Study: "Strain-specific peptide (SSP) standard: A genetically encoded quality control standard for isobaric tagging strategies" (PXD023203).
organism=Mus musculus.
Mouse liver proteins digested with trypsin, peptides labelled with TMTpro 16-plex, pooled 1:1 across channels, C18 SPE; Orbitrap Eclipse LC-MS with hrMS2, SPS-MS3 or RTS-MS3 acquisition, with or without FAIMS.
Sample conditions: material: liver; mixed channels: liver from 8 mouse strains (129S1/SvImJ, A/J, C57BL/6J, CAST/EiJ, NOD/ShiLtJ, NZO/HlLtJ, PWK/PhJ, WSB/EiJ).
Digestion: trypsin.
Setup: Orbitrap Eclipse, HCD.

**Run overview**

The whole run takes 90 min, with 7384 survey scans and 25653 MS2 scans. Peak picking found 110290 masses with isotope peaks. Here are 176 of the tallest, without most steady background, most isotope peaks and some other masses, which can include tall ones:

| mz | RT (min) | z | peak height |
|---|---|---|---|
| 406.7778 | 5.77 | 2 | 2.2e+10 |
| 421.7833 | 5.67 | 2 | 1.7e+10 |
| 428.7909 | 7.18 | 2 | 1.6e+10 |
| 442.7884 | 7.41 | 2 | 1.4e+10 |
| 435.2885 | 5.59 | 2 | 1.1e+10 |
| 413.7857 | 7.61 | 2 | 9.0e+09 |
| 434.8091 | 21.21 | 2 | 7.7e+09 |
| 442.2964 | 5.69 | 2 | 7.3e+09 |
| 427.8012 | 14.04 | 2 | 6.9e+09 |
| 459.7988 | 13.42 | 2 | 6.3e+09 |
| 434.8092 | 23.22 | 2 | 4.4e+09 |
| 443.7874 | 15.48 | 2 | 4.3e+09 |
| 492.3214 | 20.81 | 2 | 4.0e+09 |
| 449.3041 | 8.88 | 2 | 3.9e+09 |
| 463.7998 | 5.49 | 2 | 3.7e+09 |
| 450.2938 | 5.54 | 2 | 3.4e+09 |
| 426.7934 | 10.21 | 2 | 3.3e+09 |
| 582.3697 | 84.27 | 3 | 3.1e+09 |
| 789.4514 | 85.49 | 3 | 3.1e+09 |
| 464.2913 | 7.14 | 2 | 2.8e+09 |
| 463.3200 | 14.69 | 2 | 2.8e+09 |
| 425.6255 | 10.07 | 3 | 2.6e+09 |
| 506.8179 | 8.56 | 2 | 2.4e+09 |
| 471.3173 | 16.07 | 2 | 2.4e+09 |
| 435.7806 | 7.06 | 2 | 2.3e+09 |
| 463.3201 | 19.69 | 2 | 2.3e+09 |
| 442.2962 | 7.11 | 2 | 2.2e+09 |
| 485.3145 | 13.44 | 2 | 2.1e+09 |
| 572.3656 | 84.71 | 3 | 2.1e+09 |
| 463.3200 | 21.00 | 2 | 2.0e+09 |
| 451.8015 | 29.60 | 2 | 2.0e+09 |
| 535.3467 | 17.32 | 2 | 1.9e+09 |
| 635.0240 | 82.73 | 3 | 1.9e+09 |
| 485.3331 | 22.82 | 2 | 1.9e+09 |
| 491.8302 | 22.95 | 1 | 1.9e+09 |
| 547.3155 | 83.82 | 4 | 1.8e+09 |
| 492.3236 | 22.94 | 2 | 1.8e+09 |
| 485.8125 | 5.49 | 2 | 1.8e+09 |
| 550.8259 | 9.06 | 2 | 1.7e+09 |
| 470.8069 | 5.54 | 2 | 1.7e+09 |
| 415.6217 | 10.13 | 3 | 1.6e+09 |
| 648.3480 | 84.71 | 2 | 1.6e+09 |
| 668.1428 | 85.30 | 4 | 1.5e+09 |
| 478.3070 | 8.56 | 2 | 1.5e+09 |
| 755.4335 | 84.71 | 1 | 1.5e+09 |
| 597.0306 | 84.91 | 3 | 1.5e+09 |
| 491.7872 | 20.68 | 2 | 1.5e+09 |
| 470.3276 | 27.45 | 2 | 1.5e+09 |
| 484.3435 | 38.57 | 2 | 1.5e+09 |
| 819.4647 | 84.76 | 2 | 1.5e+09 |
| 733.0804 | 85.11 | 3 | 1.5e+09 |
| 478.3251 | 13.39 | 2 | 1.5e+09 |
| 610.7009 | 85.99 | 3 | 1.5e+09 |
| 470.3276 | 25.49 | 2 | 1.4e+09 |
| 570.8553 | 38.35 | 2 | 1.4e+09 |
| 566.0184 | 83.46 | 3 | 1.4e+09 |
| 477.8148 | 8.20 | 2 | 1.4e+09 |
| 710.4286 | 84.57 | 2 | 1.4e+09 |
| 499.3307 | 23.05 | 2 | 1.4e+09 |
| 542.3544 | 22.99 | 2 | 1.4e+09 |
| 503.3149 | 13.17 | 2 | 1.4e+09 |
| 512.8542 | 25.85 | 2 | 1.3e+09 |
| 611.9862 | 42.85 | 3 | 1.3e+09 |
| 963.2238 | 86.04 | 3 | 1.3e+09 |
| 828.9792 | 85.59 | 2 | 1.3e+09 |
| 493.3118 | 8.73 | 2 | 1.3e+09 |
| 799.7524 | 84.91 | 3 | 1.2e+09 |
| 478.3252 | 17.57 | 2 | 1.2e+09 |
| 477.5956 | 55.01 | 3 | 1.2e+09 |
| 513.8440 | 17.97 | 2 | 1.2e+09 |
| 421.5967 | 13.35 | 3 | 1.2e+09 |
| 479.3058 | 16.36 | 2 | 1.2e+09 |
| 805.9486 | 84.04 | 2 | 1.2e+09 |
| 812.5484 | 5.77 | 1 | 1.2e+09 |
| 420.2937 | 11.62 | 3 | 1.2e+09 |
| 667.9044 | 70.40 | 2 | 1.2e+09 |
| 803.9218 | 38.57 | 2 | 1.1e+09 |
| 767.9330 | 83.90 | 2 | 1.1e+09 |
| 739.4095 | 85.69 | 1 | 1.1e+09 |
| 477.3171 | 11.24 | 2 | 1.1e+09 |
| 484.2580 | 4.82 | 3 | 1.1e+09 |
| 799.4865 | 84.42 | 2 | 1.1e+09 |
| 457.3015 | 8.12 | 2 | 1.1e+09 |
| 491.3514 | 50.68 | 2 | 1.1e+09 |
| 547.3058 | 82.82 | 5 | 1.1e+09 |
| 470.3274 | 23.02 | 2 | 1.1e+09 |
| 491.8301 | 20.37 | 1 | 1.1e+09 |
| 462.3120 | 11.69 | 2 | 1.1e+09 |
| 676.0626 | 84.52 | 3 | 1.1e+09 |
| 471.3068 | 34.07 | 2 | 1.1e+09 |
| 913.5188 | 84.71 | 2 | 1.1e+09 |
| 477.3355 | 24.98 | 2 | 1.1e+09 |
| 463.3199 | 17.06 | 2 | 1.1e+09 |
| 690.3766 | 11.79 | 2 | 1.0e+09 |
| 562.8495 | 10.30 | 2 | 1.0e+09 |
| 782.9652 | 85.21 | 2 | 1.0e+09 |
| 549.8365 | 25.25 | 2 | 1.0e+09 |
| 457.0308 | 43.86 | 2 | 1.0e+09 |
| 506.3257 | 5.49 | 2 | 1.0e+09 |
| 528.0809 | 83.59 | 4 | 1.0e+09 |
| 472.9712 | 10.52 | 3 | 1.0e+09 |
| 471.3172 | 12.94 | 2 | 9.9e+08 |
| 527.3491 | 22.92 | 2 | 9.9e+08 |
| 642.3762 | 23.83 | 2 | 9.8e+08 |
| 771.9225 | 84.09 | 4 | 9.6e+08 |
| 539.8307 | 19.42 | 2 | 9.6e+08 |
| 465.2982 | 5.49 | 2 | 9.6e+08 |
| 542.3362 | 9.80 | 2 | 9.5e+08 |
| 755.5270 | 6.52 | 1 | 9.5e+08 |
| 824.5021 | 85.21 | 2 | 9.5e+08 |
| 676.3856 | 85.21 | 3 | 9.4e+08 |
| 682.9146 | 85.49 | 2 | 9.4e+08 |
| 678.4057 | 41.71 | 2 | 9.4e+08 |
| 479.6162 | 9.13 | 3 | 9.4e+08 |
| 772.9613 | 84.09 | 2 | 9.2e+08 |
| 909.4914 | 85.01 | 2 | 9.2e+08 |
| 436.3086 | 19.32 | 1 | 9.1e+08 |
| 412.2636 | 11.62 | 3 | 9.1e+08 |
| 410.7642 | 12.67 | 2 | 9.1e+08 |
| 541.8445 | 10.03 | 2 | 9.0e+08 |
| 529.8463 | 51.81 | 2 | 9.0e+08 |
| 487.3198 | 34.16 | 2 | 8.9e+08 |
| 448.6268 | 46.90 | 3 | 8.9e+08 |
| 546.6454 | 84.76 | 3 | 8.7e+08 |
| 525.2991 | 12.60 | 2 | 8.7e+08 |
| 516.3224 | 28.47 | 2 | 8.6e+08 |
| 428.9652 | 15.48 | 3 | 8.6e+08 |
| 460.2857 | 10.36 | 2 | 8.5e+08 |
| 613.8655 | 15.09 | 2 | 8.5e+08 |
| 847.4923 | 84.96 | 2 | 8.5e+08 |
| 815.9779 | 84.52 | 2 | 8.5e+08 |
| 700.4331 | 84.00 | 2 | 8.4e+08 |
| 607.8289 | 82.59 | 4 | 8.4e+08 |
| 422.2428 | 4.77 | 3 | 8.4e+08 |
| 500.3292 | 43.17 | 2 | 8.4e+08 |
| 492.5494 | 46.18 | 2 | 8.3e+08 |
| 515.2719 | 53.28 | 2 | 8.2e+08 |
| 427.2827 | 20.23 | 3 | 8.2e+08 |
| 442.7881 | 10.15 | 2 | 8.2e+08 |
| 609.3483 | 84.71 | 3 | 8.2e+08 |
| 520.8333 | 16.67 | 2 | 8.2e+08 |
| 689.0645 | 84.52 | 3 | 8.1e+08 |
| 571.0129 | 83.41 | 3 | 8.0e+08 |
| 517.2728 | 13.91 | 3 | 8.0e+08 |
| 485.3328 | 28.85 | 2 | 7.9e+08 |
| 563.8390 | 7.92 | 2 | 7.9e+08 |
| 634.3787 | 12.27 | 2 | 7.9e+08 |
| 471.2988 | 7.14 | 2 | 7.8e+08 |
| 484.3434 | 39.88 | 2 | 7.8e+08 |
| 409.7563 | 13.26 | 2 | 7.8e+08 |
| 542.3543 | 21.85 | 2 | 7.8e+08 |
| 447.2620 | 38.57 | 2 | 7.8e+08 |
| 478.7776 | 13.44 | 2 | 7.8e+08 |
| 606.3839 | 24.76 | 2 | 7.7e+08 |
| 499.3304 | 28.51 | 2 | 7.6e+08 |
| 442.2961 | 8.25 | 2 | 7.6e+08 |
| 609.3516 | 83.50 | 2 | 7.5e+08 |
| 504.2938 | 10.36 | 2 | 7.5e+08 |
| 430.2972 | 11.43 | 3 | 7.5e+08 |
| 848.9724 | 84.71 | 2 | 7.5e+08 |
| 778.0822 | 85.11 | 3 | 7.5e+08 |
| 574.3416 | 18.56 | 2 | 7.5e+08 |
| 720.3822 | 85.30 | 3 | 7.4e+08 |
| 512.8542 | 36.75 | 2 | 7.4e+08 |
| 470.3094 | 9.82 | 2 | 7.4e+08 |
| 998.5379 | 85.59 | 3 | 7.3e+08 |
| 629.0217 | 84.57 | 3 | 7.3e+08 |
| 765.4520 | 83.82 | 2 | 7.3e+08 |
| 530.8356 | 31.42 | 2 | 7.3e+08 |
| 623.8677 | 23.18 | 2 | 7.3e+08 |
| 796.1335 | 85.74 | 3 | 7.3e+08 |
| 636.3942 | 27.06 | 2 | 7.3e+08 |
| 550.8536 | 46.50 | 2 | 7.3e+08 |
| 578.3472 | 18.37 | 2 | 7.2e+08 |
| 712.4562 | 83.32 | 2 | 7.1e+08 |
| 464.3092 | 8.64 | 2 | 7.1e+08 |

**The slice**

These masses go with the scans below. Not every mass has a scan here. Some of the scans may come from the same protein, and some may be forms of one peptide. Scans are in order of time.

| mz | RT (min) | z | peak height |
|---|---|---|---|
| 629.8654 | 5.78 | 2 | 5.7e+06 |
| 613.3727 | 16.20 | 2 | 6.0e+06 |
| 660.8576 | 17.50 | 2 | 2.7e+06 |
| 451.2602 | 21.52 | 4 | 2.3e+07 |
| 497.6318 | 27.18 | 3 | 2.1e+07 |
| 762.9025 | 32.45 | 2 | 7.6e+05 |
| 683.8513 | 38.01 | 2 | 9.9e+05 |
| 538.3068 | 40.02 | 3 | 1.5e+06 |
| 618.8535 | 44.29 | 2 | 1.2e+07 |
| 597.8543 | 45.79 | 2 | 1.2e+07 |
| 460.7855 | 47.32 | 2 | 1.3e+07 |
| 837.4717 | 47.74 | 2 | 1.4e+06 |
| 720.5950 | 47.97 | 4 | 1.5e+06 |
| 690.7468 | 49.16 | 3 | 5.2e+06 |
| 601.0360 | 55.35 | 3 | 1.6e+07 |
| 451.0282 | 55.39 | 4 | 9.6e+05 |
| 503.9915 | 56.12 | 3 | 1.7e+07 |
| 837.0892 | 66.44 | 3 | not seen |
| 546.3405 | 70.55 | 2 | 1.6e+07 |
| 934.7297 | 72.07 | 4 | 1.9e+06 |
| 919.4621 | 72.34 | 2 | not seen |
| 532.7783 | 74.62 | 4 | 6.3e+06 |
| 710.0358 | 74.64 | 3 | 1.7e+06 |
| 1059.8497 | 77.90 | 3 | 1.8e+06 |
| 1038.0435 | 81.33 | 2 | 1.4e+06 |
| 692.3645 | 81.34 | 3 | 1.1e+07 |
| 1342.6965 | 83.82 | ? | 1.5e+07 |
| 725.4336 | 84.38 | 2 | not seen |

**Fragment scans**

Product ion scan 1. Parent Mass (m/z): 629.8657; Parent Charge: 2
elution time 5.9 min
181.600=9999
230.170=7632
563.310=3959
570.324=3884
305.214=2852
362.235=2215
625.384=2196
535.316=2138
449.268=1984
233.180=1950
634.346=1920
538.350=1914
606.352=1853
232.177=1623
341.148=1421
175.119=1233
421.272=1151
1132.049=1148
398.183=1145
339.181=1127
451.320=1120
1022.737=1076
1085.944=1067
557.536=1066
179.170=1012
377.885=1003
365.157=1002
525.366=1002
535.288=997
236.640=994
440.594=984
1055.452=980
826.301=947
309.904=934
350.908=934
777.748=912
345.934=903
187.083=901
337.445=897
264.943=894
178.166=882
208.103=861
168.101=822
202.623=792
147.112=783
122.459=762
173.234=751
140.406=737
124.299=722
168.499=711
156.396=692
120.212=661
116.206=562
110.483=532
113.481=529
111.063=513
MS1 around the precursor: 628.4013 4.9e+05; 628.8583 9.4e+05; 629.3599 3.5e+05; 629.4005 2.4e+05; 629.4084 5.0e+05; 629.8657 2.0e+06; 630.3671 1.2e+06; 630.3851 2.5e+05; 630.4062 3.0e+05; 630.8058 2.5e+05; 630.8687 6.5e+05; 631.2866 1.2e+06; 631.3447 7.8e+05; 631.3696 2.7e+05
Rank 1: (+304.21)-GSNASSK(+304.21)
ID confidence: very high
Protein: Peroxisomal 2,4-dienoyl-CoA reductase [(3E)-enoyl-CoA-producing] (Decr2, Q9WV68)
Peak assignments:
451.320: y(1)
538.350: y(2)
625.384: y(3)
362.235: b(1)
449.268: b(2)
563.310: b(3)
634.346: b(4)
421.272: a(2)
535.316: a(3)
606.352: a(4)
305.214: cleaved tag

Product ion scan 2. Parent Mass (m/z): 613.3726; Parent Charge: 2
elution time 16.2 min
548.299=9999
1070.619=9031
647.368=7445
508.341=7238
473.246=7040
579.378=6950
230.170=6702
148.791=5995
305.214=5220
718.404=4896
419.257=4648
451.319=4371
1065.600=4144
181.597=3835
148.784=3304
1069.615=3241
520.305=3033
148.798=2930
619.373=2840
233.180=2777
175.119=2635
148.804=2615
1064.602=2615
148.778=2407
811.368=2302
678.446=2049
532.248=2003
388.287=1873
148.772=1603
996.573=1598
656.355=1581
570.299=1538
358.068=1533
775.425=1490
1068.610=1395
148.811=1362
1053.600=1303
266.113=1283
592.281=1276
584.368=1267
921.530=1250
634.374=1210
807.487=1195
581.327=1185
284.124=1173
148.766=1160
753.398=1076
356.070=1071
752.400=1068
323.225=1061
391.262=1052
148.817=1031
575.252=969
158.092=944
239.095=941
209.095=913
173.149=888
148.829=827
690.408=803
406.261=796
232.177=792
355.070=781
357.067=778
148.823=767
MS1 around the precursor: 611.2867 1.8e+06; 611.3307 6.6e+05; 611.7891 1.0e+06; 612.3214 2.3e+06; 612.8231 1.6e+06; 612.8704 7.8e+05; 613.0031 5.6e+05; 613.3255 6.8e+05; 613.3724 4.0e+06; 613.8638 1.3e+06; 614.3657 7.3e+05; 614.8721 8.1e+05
Rank 1: (+304.21)-GDAVAGK(+304.21)
ID confidence: high
Protein: Uncharacterized protein (9330121J05Rik, Q8CC48)
Peak assignments:
451.319: y(1)
508.341: y(2)
579.378: y(3)
678.446: y(4)
548.299: b(3)
647.368: b(4)
718.404: b(5)
775.425: b(6)
520.305: a(3)
619.373: a(4)
690.408: a(5)
305.214: cleaved tag

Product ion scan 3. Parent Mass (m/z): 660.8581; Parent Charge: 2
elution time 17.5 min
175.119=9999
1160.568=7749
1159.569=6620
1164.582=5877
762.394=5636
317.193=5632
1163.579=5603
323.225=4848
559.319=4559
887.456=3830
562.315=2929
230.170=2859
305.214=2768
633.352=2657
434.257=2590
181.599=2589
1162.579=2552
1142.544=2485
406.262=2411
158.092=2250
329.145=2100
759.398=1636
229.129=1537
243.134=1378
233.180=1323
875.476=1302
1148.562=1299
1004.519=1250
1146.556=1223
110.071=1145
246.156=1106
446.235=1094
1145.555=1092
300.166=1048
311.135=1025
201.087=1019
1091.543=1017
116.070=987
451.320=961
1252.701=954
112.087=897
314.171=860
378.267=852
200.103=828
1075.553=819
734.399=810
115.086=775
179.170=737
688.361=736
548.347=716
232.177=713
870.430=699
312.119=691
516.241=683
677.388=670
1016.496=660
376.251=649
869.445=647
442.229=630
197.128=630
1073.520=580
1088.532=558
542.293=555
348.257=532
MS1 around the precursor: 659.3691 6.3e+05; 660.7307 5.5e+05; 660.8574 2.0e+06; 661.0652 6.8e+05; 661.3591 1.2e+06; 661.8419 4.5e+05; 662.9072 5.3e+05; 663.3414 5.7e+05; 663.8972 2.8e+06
Rank 1: (+304.21)-EQAELEAAR
ID confidence: very high
Protein: Plectin (Plec, Q9QXS1)
Peak assignments:
175.119: y(1)
246.156: y(2)
317.193: y(3)
446.235: y(4)
559.319: y(5)
688.361: y(6)
759.398: y(7)
887.456: y(8)
434.257: b(1)
562.315: b(2)
633.352: b(3)
762.394: b(4)
875.476: b(5)
1004.519: b(6)
1075.553: b(7)
158.092: y(1)-17
229.129: y(2)-17
300.166: y(3)-17
542.293: y(5)-17
869.445: y(8)-18
870.430: y(8)-17
406.262: a(1)
734.399: a(4)
200.103: int. QA
201.087: int. AE
243.134: int. EL
311.135: int. QAE-18
314.171: int. AEL
329.145: int. QAE
442.229: int. QAEL
112.087: imm. R-17
305.214: cleaved tag

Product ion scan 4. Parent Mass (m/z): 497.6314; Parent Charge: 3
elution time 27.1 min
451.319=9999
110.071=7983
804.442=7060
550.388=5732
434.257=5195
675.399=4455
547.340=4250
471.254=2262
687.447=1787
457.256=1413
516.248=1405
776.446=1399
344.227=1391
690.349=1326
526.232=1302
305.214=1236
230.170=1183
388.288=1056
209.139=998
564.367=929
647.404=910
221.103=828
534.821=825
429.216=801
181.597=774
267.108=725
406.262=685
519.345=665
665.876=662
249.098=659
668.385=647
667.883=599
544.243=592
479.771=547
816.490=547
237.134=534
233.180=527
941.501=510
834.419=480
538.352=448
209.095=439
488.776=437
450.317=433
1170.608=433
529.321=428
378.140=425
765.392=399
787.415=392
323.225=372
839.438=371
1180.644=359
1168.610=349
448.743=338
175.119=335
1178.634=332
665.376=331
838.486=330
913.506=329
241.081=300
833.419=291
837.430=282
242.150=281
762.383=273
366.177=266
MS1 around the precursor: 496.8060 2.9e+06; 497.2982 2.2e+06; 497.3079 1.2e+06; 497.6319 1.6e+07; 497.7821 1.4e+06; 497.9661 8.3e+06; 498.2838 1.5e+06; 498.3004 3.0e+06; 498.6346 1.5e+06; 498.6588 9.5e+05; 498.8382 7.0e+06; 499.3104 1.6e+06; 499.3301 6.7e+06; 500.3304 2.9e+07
Rank 1: (+304.21)-ELQEHVK(+304.21)
ID confidence: moderate
Alternative assignments: (+304.21)-EIQEHVK(+304.21) (very low)
Leucine and isoleucine cannot be told apart here.
Protein: Acyl-coenzyme A synthetase ACSM5, mitochondrial (Acsm5, Q8BGA8) (or a close relative)
Peak assignments, assuming the first:
451.319: y(1)
550.388: y(2)
687.447: y(3)
344.227: y(3)^2+
816.490: y(4)
529.321: y(6)^2+
434.257: b(1)
547.340: b(2)
675.399: b(3)
804.442: b(4)
941.501: b(5)
471.254: b(5)^2+
787.415: b(4)-17
406.262: a(1)
519.345: a(2)
647.404: a(3)
776.446: a(4)
913.506: a(5)
209.139: int. HV-28
237.134: int. HV
242.150: int. LQ
249.098: int. EH-18
267.108: int. EH
366.177: int. EHV
110.071: imm. H
305.214: cleaved tag

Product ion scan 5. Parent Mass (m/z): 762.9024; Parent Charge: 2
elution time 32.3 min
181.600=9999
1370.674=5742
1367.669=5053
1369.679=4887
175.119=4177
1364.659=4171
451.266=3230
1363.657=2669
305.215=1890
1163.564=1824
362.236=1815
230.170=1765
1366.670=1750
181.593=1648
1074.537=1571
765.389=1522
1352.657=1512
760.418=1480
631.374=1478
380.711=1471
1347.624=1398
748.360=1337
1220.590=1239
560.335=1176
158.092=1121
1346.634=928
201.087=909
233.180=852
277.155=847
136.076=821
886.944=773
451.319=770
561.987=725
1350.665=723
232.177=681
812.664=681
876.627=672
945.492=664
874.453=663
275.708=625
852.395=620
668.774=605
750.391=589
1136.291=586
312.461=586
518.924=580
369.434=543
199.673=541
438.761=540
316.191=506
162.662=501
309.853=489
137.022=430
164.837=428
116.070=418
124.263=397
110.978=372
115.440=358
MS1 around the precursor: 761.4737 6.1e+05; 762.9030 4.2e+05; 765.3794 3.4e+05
Rank 1: (+304.21)-GPTAENAEYLR
ID confidence: very high
Protein: Epidermal growth factor receptor (Egfr, Q01279)
Peak assignments:
175.119: y(1)
451.266: y(3)
765.389: y(6)
1163.564: y(10)
362.236: b(1)
560.335: b(3)
631.374: b(4)
760.418: b(5)
874.453: b(6)
945.492: b(7)
1074.537: b(8)
158.092: y(1)-17
748.360: y(6)-17
136.076: imm. Y
305.215: cleaved tag

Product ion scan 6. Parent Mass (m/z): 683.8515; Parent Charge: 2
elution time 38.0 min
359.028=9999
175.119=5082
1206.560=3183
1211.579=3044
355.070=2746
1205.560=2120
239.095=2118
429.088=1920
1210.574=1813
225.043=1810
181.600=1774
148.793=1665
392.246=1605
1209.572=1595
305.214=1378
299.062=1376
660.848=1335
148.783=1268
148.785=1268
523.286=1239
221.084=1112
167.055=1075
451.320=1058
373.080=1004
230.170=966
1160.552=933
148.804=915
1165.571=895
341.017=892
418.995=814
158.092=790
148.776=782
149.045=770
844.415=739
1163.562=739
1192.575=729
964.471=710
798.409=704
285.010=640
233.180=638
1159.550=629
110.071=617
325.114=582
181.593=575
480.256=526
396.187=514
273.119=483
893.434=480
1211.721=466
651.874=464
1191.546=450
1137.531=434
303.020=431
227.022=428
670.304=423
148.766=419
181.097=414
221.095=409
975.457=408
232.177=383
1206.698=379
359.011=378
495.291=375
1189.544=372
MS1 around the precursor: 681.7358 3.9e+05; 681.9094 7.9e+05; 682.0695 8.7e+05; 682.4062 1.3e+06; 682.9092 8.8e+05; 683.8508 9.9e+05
Rank 1: (+304.21)-SMPTS(+27.99)GALDR
ID confidence: low
Alternative assignments: (+304.21)-SMPT(+27.99)SGALDR (low)
These differ only in where the modification sits.
Protein: Phosphoglucomutase-1 (Pgm1, Q9D0F9)
Peak assignments, assuming the first:
175.119: y(1)
844.415: y(8)
975.457: y(9)
392.246: b(1)
523.286: b(2)
893.434: b(6)
964.471: b(7)
1192.575: b(9)
158.092: y(1)-17
273.119: y(2)-17
495.291: a(2)
305.214: cleaved tag

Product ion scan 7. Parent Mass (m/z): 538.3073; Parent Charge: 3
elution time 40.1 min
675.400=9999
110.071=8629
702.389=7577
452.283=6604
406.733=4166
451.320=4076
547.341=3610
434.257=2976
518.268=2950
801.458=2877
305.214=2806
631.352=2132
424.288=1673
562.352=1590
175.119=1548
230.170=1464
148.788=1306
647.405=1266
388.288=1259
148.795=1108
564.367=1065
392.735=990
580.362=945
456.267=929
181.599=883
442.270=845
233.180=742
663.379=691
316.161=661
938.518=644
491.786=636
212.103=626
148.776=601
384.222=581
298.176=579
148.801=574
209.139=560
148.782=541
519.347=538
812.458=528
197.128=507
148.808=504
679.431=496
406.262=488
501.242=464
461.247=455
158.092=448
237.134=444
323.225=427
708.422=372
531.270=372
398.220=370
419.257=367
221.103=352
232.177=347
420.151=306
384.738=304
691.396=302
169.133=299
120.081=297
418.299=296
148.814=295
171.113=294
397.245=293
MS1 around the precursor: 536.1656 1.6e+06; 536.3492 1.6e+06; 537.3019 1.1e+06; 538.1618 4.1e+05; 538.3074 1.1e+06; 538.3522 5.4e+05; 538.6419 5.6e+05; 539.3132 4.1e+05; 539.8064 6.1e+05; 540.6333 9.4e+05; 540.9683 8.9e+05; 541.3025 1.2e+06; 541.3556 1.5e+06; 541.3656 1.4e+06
Rank 1: (+304.21)-ELQHVALGGAGTR
ID confidence: very high
Protein: Secretory carrier-associated membrane protein 3 (Scamp3, O35609)
Peak assignments:
175.119: y(1)
461.247: y(5)
518.268: y(6)
631.352: y(7)
702.389: y(8)
801.458: y(9)
938.518: y(10)
434.257: b(1)
547.341: b(2)
675.400: b(3)
812.458: b(4)
406.733: b(4)^2+
456.267: b(5)^2+
491.786: b(6)^2+
158.092: y(1)-17
316.161: y(3)-17
501.242: y(6)-17
398.220: b(4)-17^2+
406.262: a(1)
519.347: a(2)
647.405: a(3)
171.113: int. VA
209.139: int. HV-28
237.134: int. HV
110.071: imm. H
305.214: cleaved tag

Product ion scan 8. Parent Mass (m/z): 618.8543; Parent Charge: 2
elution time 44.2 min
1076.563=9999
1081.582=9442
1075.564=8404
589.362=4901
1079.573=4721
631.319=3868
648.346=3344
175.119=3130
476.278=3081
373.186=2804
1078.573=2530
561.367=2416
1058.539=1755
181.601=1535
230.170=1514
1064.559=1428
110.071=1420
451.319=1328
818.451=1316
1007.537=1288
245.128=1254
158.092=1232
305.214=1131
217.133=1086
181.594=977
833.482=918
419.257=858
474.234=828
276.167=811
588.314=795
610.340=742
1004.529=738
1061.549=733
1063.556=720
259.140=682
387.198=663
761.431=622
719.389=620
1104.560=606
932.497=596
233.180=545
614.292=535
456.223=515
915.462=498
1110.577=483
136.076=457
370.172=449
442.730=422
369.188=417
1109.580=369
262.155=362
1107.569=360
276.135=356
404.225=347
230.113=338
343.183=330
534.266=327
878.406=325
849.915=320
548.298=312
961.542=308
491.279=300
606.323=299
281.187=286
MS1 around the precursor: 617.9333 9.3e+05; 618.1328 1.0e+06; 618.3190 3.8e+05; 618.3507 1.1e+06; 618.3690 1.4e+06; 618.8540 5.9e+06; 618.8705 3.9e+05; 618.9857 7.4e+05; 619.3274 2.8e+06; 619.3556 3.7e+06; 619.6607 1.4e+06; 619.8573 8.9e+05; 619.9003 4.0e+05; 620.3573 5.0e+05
Rank 1: (+304.21)-NGIPFQTR
ID confidence: very high
Protein: Glutathione S-transferase theta-2 (Gstt2, Q61133)
Peak assignments:
175.119: y(1)
276.167: y(2)
404.225: y(3)
648.346: y(5)
761.431: y(6)
818.451: y(7)
419.257: b(1)
476.278: b(2)
589.362: b(3)
833.482: b(5)
961.542: b(6)
158.092: y(1)-17
259.140: y(2)-17
387.198: y(3)-17
534.266: y(4)-17
631.319: y(5)-17
561.367: a(3)
610.340: prec-17^2+
373.186: int. PFQ
474.234: int. PFQT
305.214: cleaved tag

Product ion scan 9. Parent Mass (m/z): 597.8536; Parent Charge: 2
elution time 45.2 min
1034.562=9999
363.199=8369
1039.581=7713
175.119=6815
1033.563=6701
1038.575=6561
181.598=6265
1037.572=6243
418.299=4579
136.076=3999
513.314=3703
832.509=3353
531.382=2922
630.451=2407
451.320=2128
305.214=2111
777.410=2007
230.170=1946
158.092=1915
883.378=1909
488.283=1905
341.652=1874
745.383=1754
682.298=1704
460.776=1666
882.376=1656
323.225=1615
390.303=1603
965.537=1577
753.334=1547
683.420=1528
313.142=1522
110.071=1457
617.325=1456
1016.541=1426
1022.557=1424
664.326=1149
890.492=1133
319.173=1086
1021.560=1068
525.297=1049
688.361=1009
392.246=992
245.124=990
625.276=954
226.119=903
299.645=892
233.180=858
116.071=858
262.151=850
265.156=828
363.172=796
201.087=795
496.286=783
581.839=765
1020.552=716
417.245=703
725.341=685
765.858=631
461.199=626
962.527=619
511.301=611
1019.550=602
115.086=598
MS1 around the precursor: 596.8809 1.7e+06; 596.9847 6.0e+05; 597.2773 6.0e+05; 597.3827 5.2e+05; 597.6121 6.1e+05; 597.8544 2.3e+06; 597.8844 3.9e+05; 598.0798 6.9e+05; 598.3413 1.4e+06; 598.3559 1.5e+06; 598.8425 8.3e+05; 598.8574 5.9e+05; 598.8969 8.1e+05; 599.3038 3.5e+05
Rank 1: (+304.21)-LLVSDTSR
ID confidence: very high
Protein: Acyl-coenzyme A synthetase ACSM5, mitochondrial (Acsm5, Q8BGA8)
Peak assignments:
175.119: y(1)
262.151: y(2)
363.199: y(3)
664.326: y(6)
777.410: y(7)
418.299: b(1)
531.382: b(2)
630.451: b(3)
832.509: b(5)
158.092: y(1)-17
245.124: y(2)-17
461.199: y(4)-17
390.303: a(1)
305.214: cleaved tag

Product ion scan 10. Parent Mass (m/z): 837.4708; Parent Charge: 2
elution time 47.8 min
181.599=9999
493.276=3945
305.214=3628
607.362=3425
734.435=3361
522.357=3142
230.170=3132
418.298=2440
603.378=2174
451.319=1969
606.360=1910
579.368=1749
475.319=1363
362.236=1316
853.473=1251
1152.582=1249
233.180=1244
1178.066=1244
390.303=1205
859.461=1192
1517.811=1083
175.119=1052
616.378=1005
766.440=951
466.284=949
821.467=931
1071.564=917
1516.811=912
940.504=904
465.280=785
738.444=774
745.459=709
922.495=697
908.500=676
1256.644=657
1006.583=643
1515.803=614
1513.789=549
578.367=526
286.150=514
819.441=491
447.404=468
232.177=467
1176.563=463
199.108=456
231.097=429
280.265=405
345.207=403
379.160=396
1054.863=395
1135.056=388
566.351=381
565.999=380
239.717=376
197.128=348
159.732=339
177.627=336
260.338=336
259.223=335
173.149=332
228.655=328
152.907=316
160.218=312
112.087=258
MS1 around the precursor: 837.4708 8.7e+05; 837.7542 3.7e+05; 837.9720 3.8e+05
Rank 1: (+304.21)-LGQYSSPDAK(+304.21)
ID confidence: very high
Protein: Complement C4-A (C4a, A0AAQ4VMX2) (or a close relative)
Peak assignments:
451.319: y(1)
522.357: y(2)
734.435: y(4)
821.467: y(5)
908.500: y(6)
1071.564: y(7)
1256.644: y(9)
418.298: b(1)
475.319: b(2)
603.378: b(3)
766.440: b(4)
853.473: b(5)
940.504: b(6)
1152.582: b(8)
922.495: b(6)-18
390.303: a(1)
738.444: a(4)
379.160: int. QYS
305.214: cleaved tag

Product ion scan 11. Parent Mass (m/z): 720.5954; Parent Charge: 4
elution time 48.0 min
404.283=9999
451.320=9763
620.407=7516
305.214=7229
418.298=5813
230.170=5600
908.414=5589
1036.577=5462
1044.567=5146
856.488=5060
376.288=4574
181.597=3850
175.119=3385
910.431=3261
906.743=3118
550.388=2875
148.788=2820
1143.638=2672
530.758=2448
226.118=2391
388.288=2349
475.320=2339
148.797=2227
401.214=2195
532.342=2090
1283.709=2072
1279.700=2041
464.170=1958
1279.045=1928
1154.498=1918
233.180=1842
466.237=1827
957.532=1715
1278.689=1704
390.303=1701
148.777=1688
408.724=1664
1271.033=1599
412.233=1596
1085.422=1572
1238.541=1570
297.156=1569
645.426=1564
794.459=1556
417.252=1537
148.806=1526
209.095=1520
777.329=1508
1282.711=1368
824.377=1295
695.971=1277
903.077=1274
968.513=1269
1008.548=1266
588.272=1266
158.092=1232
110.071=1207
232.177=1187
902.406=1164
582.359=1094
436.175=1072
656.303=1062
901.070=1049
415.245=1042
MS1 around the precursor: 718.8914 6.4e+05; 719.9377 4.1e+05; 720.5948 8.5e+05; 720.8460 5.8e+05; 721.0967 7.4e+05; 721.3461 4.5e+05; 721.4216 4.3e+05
Rank 1: (+304.21)-VAGGGTAGGDRWEGEDEDEDVK(+304.21) and a sodium ion in place of a proton (+21.982 Da), position not fixed by the fragments
ID confidence: low
Protein: Eukaryotic translation initiation factor 3 subunit J-A (Eif3j1, Q3UGC7) (or a close relative), if the peptide is right
Peak assignments:
451.320: y(1)
550.388: y(2)
408.724: y(4)^2+
466.237: y(5)^2+
530.758: y(6)^2+
588.272: y(7)^2+
1238.541: y(21)^2+
404.283: b(1)
475.320: b(2)
532.342: b(3)
910.431: b(16)^2+
376.288: a(1)
305.214: cleaved tag

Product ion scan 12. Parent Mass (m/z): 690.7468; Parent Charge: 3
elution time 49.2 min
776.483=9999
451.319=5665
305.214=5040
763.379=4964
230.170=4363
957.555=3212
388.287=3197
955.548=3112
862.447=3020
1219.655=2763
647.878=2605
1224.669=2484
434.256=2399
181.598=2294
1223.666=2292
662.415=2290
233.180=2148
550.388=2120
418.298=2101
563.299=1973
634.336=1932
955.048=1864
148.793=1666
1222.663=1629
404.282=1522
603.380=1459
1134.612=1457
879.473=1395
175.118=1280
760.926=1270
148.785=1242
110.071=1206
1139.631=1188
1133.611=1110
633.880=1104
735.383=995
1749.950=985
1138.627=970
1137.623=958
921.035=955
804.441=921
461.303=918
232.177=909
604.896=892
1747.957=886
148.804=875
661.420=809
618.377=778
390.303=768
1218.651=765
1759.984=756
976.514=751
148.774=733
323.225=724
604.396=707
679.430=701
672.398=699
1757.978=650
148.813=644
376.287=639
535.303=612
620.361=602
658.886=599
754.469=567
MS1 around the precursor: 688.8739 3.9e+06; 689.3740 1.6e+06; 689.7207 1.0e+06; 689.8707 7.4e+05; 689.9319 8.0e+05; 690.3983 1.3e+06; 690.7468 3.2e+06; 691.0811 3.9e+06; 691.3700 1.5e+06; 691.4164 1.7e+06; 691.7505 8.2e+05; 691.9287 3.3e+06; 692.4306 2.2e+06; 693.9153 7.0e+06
Rank 1: (+304.21)-EEAEVK(+304.21)PEVK(+304.21)
ID confidence: very high
Protein: Eukaryotic translation initiation factor 3 subunit J-A (Eif3j1, Q3UGC7) (or a close relative)
Peak assignments:
451.319: y(1)
550.388: y(2)
679.430: y(3)
776.483: y(4)
604.896: y(5)^2+
754.469: y(8)^2+
434.256: b(1)
563.299: b(2)
634.336: b(3)
763.379: b(4)
862.447: b(5)
647.878: b(6)^2+
760.926: b(8)^2+
661.420: y(3)-18
535.303: a(2)
735.383: a(4)
305.214: cleaved tag

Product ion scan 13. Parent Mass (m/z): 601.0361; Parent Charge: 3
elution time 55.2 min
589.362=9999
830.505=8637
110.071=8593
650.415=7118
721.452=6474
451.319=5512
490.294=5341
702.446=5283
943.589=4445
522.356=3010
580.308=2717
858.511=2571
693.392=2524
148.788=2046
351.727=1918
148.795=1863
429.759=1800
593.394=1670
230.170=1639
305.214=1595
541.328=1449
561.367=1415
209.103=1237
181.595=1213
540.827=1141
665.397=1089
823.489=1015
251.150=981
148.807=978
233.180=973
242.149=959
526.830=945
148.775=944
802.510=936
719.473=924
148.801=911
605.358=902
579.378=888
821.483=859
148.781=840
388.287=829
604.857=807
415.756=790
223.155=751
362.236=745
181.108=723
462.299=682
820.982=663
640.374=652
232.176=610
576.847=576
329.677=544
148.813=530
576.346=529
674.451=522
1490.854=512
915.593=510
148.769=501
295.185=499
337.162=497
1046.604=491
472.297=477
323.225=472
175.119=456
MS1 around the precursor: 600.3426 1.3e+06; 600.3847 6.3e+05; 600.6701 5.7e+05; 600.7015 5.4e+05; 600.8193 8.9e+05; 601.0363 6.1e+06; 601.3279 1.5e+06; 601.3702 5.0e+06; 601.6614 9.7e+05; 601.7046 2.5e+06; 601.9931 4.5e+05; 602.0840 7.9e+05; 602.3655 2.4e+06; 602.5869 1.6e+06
Rank 1: (+304.21)-GQVLQLHAGAAK(+304.21)
ID confidence: very high
Protein: Peroxisomal 2,4-dienoyl-CoA reductase [(3E)-enoyl-CoA-producing] (Decr2, Q9WV68)
Peak assignments:
451.319: y(1)
522.356: y(2)
593.394: y(3)
650.415: y(4)
721.452: y(5)
858.511: y(6)
429.759: y(6)^2+
362.236: b(1)
490.294: b(2)
589.362: b(3)
702.446: b(4)
830.505: b(5)
943.589: b(6)
540.827: b(7)^2+
576.346: b(8)^2+
604.857: b(9)^2+
640.374: b(10)^2+
462.299: a(2)
561.367: a(3)
674.451: a(4)
802.510: a(5)
915.593: a(6)
181.108: int. HA-28
209.103: int. HA
223.155: int. LH-28
242.149: int. LQ
251.150: int. LH
337.162: int. HAGA
110.071: imm. H
305.214: cleaved tag
541.328: b(7)^2+ 13C
576.847: b(8)^2+ 13C
605.358: b(9)^2+ 13C

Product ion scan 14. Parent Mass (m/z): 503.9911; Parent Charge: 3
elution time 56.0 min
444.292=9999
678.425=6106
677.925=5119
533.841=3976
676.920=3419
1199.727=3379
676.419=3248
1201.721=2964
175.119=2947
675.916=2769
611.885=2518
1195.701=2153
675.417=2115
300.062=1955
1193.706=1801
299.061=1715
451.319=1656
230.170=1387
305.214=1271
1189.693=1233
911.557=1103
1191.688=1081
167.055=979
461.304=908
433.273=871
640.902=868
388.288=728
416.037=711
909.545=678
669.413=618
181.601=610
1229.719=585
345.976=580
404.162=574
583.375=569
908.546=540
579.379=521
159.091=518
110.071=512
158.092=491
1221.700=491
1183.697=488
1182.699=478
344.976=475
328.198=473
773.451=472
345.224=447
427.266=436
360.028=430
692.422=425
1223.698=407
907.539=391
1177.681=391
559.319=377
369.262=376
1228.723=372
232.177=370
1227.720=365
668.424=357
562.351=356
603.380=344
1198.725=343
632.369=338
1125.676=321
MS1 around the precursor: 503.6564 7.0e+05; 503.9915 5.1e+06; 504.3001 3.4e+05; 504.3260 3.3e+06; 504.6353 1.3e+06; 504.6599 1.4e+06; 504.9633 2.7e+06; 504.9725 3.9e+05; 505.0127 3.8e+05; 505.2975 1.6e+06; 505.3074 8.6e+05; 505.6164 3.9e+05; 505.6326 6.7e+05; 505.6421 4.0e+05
Rank 1: (+304.21)-K(+304.21)LTDVGIR
ID confidence: very high
Protein: Long-chain specific acyl-CoA dehydrogenase, mitochondrial (Acadl, P51174)
Peak assignments:
175.119: y(1)
345.224: y(3)
444.292: y(4)
559.319: y(5)
773.451: y(7)
369.262: b(1)^2+
533.841: b(4)^2+
583.375: b(5)^2+
611.885: b(6)^2+
668.424: b(7)^2+
158.092: y(1)-17
328.198: y(3)-17
427.266: y(4)-17
305.214: cleaved tag

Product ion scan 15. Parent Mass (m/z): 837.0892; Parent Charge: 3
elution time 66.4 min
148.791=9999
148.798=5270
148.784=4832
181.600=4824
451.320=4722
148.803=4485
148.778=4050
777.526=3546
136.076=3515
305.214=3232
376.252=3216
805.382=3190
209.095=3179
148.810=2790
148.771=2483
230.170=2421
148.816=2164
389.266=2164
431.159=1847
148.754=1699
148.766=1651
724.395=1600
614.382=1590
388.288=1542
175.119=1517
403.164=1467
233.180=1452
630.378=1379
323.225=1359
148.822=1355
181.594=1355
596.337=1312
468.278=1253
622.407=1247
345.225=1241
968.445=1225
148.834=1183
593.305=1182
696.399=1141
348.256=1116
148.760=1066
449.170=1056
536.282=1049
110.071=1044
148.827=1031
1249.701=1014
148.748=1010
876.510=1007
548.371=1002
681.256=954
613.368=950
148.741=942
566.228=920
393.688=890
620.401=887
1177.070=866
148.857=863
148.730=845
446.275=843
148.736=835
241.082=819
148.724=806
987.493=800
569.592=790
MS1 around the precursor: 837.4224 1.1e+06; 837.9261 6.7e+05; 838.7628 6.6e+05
Rank 1: (+304.21)-AC(+57.02)GPDYYEVEEDGIRK(+304.21)
ID confidence: very high
Protein: Epidermal growth factor receptor (Egfr, Q01279)
Peak assignments:
451.320: y(1)
777.526: y(4)
389.266: y(4)^2+
1249.701: y(8)
987.493: y(14)^2+
376.252: b(1)
536.282: b(2)
593.305: b(3)
805.382: b(5)
968.445: b(6)
348.256: a(1)
136.076: imm. Y
305.214: cleaved tag

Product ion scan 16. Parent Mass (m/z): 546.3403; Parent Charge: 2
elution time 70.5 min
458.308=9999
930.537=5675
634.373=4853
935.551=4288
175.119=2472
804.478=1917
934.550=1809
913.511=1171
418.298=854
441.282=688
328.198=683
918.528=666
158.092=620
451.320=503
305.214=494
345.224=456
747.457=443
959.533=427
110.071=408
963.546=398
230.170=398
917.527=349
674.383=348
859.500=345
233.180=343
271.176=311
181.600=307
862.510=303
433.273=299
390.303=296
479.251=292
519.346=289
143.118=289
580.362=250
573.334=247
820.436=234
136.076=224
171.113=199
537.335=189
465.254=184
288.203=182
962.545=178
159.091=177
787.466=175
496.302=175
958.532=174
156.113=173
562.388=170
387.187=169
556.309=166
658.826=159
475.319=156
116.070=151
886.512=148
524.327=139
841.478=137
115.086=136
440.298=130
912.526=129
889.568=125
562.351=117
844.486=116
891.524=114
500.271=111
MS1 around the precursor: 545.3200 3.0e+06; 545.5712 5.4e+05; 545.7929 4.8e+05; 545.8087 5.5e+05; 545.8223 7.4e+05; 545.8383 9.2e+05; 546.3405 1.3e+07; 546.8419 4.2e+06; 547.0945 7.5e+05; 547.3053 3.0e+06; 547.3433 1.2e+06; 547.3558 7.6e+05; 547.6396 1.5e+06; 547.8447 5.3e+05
Rank 1: (+304.21)-LTDIGIR
ID confidence: very high
Protein: a variant or close relative of Long-chain specific acyl-CoA dehydrogenase, mitochondrial (Acadl, P51174)
Peak assignments:
175.119: y(1)
288.203: y(2)
345.224: y(3)
458.308: y(4)
573.334: y(5)
674.383: y(6)
418.298: b(1)
519.346: b(2)
634.373: b(3)
747.457: b(4)
804.478: b(5)
158.092: y(1)-17
271.176: y(2)-17
328.198: y(3)-17
440.298: y(4)-18
441.282: y(4)-17
556.309: y(5)-17
390.303: a(1)
537.335: prec-18^2+
143.118: int. IG-28
171.113: int. IG
387.187: int. TDIG
305.214: cleaved tag

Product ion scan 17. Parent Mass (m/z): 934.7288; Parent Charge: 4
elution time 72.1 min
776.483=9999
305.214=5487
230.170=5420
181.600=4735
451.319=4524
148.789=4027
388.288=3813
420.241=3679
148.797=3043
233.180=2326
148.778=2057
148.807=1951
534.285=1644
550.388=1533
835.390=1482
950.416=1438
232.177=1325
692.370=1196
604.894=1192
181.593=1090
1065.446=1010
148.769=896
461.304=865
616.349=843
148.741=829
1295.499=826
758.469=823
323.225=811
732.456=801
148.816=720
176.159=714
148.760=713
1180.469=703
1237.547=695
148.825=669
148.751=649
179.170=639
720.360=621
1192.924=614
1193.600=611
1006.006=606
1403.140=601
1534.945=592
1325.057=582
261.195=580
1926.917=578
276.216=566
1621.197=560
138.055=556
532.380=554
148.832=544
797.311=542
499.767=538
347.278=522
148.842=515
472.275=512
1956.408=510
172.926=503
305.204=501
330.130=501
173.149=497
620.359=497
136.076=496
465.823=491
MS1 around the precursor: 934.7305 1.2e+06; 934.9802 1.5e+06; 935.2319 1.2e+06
Compared with scan 12, the neutral mass is about 1665.67 Da heavier. The peaks in common include scan 12's y(1), y(2), y(4) and y(5)^2+.
Rank 1: (+304.21)-DNWDDDDDENK(+304.21)EEAEVK(+304.21)PEVK(+304.21)
ID confidence: very high
Protein: Eukaryotic translation initiation factor 3 subunit J-A (Eif3j1, Q3UGC7) (or a close relative)
Peak assignments:
451.319: y(1)
550.388: y(2)
776.483: y(4)
604.894: y(5)^2+
420.241: b(1)
534.285: b(2)
720.360: b(3)
835.390: b(4)
950.416: b(5)
1065.446: b(6)
1180.469: b(7)
1295.499: b(8)
532.380: y(2)-18
758.469: y(4)-18
692.370: a(3)
330.130: int. EEA
732.456: int. AEVK(+304.21)
305.214: cleaved tag

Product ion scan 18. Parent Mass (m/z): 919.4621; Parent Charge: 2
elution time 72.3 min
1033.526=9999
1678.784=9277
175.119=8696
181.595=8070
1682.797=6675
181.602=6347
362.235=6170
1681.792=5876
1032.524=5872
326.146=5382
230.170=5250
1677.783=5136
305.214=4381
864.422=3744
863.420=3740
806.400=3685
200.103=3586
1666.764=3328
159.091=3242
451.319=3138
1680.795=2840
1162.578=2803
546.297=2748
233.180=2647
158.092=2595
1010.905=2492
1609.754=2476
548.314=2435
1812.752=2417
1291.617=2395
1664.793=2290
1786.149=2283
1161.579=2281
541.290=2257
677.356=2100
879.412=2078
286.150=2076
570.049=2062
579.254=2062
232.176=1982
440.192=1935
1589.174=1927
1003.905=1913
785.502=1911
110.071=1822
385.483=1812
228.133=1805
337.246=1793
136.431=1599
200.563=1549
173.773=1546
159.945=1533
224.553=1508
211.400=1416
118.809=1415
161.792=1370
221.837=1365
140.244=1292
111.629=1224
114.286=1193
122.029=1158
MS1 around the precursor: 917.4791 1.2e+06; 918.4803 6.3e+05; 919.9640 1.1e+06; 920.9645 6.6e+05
Rank 1: (+304.21)-GWEEGVAQMSVGQR
ID confidence: very high
Protein: Peptidyl-prolyl cis-trans isomerase FKBP1A (Fkbp1a, P26883)
Peak assignments:
175.119: y(1)
546.297: y(5)
1032.524: y(10)
362.235: b(1)
548.314: b(2)
677.356: b(3)
806.400: b(4)
863.420: b(5)
1033.526: b(7)
1161.579: b(8)
158.092: y(1)-17
286.150: y(2)-17
228.133: int. GVA
159.091: imm. W
305.214: cleaved tag
864.422: b(5) 13C
1162.578: b(8) 13C

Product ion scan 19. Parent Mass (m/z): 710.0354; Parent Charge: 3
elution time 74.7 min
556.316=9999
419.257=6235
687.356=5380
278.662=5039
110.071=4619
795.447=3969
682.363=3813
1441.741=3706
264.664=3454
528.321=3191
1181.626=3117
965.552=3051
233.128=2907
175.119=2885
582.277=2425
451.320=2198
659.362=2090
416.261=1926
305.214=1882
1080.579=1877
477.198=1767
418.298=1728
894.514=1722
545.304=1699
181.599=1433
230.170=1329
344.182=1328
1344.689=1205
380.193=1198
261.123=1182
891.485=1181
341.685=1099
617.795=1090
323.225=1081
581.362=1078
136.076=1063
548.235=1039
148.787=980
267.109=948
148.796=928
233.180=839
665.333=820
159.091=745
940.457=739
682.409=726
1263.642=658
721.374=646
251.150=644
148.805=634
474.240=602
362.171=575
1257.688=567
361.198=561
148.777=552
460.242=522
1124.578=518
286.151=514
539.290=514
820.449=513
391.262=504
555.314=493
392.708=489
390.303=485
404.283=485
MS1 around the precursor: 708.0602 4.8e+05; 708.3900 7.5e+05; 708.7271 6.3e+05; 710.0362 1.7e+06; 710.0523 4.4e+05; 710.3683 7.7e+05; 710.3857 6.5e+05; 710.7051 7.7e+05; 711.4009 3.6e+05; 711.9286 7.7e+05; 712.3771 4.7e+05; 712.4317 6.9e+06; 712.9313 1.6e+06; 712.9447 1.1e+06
Rank 1: (+304.21)-NHMPYTDAVLHEIQR
ID confidence: very high
Protein: Cytochrome P450 2C70 (Cyp2c70, Q91W64)
Peak assignments:
175.119: y(1)
416.261: y(3)
545.304: y(4)
682.363: y(5)
341.685: y(5)^2+
795.447: y(6)
894.514: y(7)
965.552: y(8)
1080.579: y(9)
1181.626: y(10)
1344.689: y(11)
1441.741: y(12)
721.374: y(12)^2+
419.257: b(1)
556.316: b(2)
278.662: b(2)^2+
687.356: b(3)
344.182: b(3)^2+
392.708: b(4)^2+
474.240: b(5)^2+
582.277: b(7)^2+
617.795: b(8)^2+
286.151: y(2)-17
665.333: y(5)-17
539.290: b(2)-17
391.262: a(1)
528.321: a(2)
659.362: a(3)
233.128: int. PY-28
251.150: int. LH
261.123: int. PY
267.109: int. HE
362.171: int. PYT
380.193: int. LHE
477.198: int. PYTD
548.235: int. PYTDA
110.071: imm. H
136.076: imm. Y
305.214: cleaved tag

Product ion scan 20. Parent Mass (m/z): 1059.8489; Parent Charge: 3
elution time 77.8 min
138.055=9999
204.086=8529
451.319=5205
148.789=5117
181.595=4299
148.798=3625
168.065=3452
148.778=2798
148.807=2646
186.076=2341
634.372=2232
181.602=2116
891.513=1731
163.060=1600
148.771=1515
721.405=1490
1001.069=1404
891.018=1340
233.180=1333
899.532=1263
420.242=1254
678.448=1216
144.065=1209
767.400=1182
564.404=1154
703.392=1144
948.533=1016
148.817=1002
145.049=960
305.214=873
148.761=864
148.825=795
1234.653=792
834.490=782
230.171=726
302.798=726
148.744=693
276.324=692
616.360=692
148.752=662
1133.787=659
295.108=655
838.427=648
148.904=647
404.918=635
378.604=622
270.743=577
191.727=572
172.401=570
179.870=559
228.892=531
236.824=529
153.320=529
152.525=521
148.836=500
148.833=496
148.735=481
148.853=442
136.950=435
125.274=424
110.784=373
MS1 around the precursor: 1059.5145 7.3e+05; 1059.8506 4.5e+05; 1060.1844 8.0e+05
Rank 1: (+304.21)-DTLSIN(+1378.48)ATNIK(+304.21) at M+1
ID confidence: high
Protein: Epidermal growth factor receptor (Egfr, Q01279)
Peak assignments:
451.319: y(1)
564.404: y(2)
678.448: y(3)
420.242: b(1)
634.372: b(3)
721.405: b(4)
834.490: b(5)
948.533: b(6)
1234.653: b(9)
616.360: b(3)-18
703.392: b(4)-18
138.055: oxonium HexNAc fragment
144.065: oxonium HexNAc fragment
168.065: oxonium HexNAc-2H2O
186.076: oxonium HexNAc-H2O
204.086: oxonium HexNAc
899.532: Y0^2+
1001.069: Y1^2+
305.214: cleaved tag

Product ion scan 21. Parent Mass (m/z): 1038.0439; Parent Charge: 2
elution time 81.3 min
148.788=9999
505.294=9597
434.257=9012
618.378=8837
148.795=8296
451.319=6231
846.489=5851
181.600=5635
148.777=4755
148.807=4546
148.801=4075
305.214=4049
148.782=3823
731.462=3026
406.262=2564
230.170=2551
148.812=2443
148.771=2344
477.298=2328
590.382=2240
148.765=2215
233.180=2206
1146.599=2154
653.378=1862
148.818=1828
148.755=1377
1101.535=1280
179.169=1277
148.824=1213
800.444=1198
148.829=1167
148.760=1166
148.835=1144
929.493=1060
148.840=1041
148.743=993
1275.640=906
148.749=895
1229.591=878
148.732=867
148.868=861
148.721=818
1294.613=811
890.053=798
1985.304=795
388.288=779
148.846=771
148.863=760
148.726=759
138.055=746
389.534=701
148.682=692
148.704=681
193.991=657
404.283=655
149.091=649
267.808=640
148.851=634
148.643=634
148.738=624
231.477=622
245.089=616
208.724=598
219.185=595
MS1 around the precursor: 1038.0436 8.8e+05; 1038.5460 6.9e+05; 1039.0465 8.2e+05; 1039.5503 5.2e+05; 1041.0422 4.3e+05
Rank 1: (+304.21)-EALIDQGDEFSDK(+304.21)
ID confidence: very high
Protein: Cytochrome P450 2C70 (Cyp2c70, Q91W64)
Peak assignments:
451.319: y(1)
653.378: y(3)
800.444: y(4)
929.493: y(5)
1101.535: y(7)
1229.591: y(8)
434.257: b(1)
505.294: b(2)
618.378: b(3)
731.462: b(4)
846.489: b(5)
1146.599: b(8)
1275.640: b(9)
406.262: a(1)
477.298: a(2)
590.382: a(3)
305.214: cleaved tag

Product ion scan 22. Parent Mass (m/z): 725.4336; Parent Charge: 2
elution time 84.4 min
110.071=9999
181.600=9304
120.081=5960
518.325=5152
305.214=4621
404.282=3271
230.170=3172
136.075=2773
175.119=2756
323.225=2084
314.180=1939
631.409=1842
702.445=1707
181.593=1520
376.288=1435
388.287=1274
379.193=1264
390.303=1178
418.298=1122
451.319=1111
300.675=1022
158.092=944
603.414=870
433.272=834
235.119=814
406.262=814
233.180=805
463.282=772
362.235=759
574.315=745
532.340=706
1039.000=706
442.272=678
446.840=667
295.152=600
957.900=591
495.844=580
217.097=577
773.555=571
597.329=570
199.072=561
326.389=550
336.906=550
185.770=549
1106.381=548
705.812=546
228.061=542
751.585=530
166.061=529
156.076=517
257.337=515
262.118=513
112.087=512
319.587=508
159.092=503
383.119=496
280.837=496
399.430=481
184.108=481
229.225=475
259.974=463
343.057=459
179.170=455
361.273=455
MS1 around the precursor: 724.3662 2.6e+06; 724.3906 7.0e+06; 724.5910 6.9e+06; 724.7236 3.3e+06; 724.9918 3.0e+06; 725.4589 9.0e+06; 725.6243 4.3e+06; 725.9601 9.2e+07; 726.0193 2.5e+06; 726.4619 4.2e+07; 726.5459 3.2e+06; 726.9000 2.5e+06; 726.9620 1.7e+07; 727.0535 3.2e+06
Rank 1: no confident match

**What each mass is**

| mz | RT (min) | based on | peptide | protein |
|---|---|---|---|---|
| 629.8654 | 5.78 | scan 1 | (+304.21)-GSNASSK(+304.21) | Decr2 |
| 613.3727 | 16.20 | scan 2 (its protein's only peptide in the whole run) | (+304.21)-GDAVAGK(+304.21) | Uncharacterized protein (Q8CC48) (rests on one peptide) |
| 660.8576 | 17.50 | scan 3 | (+304.21)-EQAELEAAR | Plec |
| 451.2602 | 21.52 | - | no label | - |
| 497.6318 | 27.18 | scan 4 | (+304.21)-ELQEHVK(+304.21) (I or L uncertain) | Acsm5 (or a close relative) |
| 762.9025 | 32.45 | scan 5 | (+304.21)-GPTAENAEYLR | Egfr |
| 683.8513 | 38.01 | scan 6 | (+304.21)-SMPTS(+27.99)GALDR (site uncertain) | Pgm1 |
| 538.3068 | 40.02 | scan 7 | (+304.21)-ELQHVALGGAGTR | Scamp3 |
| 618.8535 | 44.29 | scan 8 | (+304.21)-NGIPFQTR | Gstt2 |
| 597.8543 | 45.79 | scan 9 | (+304.21)-LLVSDTSR | Acsm5 |
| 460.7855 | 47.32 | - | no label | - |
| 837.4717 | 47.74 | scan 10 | (+304.21)-LGQYSSPDAK(+304.21) | C4a (or a close relative) |
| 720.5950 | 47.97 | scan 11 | (+304.21)-VAGGGTAGGDRWEGEDEDEDVK(+304.21), carrying a sodium ion in place of a proton (+21.982 Da) at an undetermined site (only a guess) | Eif3j1 (or a close relative), if the peptide is right |
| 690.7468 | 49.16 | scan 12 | (+304.21)-EEAEVK(+304.21)PEVK(+304.21) | Eif3j1 (or a close relative) |
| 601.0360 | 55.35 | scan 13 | (+304.21)-GQVLQLHAGAAK(+304.21) | Decr2 |
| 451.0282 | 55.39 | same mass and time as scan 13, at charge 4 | (+304.21)-GQVLQLHAGAAK(+304.21) | Decr2 |
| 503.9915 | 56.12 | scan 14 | (+304.21)-K(+304.21)LTDVGIR | Acadl |
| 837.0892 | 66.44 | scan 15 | (+304.21)-AC(+57.02)GPDYYEVEEDGIRK(+304.21) | Egfr |
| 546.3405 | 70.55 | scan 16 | (+304.21)-LTDIGIR | a variant or close relative of Acadl |
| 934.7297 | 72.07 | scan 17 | (+304.21)-DNWDDDDDENK(+304.21)EEAEVK(+304.21)PEVK(+304.21) | Eif3j1 (or a close relative) |
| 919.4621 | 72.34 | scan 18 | (+304.21)-GWEEGVAQMSVGQR | Fkbp1a |
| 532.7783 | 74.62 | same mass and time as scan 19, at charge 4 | (+304.21)-NHMPYTDAVLHEIQR | Cyp2c70 |
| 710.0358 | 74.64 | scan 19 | (+304.21)-NHMPYTDAVLHEIQR | Cyp2c70 |
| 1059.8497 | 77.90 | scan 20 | (+304.21)-DTLSIN(+1378.48)ATNIK(+304.21) at M+1 | Egfr |
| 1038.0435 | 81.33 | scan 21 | (+304.21)-EALIDQGDEFSDK(+304.21) | Cyp2c70 |
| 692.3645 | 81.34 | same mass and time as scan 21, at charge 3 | (+304.21)-EALIDQGDEFSDK(+304.21) | Cyp2c70 |
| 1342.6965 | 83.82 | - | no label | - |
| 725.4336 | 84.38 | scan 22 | no label | - |

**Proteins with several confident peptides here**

- Scans 1 and 13: 2 peptides of Peroxisomal 2,4-dienoyl-CoA reductase [(3E)-enoyl-CoA-producing] (Decr2, Q9WV68). These scans cover residues 171-182 and 222-228 of its 292 residues.
- Scans 4 and 9: 2 peptides of Acyl-coenzyme A synthetase ACSM5, mitochondrial (Acsm5, Q8BGA8). These scans cover residues 189-196 and 534-540 of its 578 residues. 1 of the peptides could also come from a close relative.
- Scans 5, 15 and 20: 3 peptides of Epidermal growth factor receptor (Egfr, Q01279). These scans cover residues 310-325, 347-357 and 1189-1199 of its 1210 residues.
- Scans 12 and 17: 2 peptides of Eukaryotic translation initiation factor 3 subunit J-A (Eif3j1, Q3UGC7). These scans cover residues 53-73 of its 261 residues. Each could also come from a close relative. Scan 11 may belong here too.
- Scans 14 and 16: 2 peptides of Long-chain specific acyl-CoA dehydrogenase, mitochondrial (Acadl, P51174) or of its close relatives.
- Scans 19 and 21: 2 peptides of Cytochrome P450 2C70 (Cyp2c70, Q91W64). These scans cover residues 85-97 and 342-356 of its 489 residues.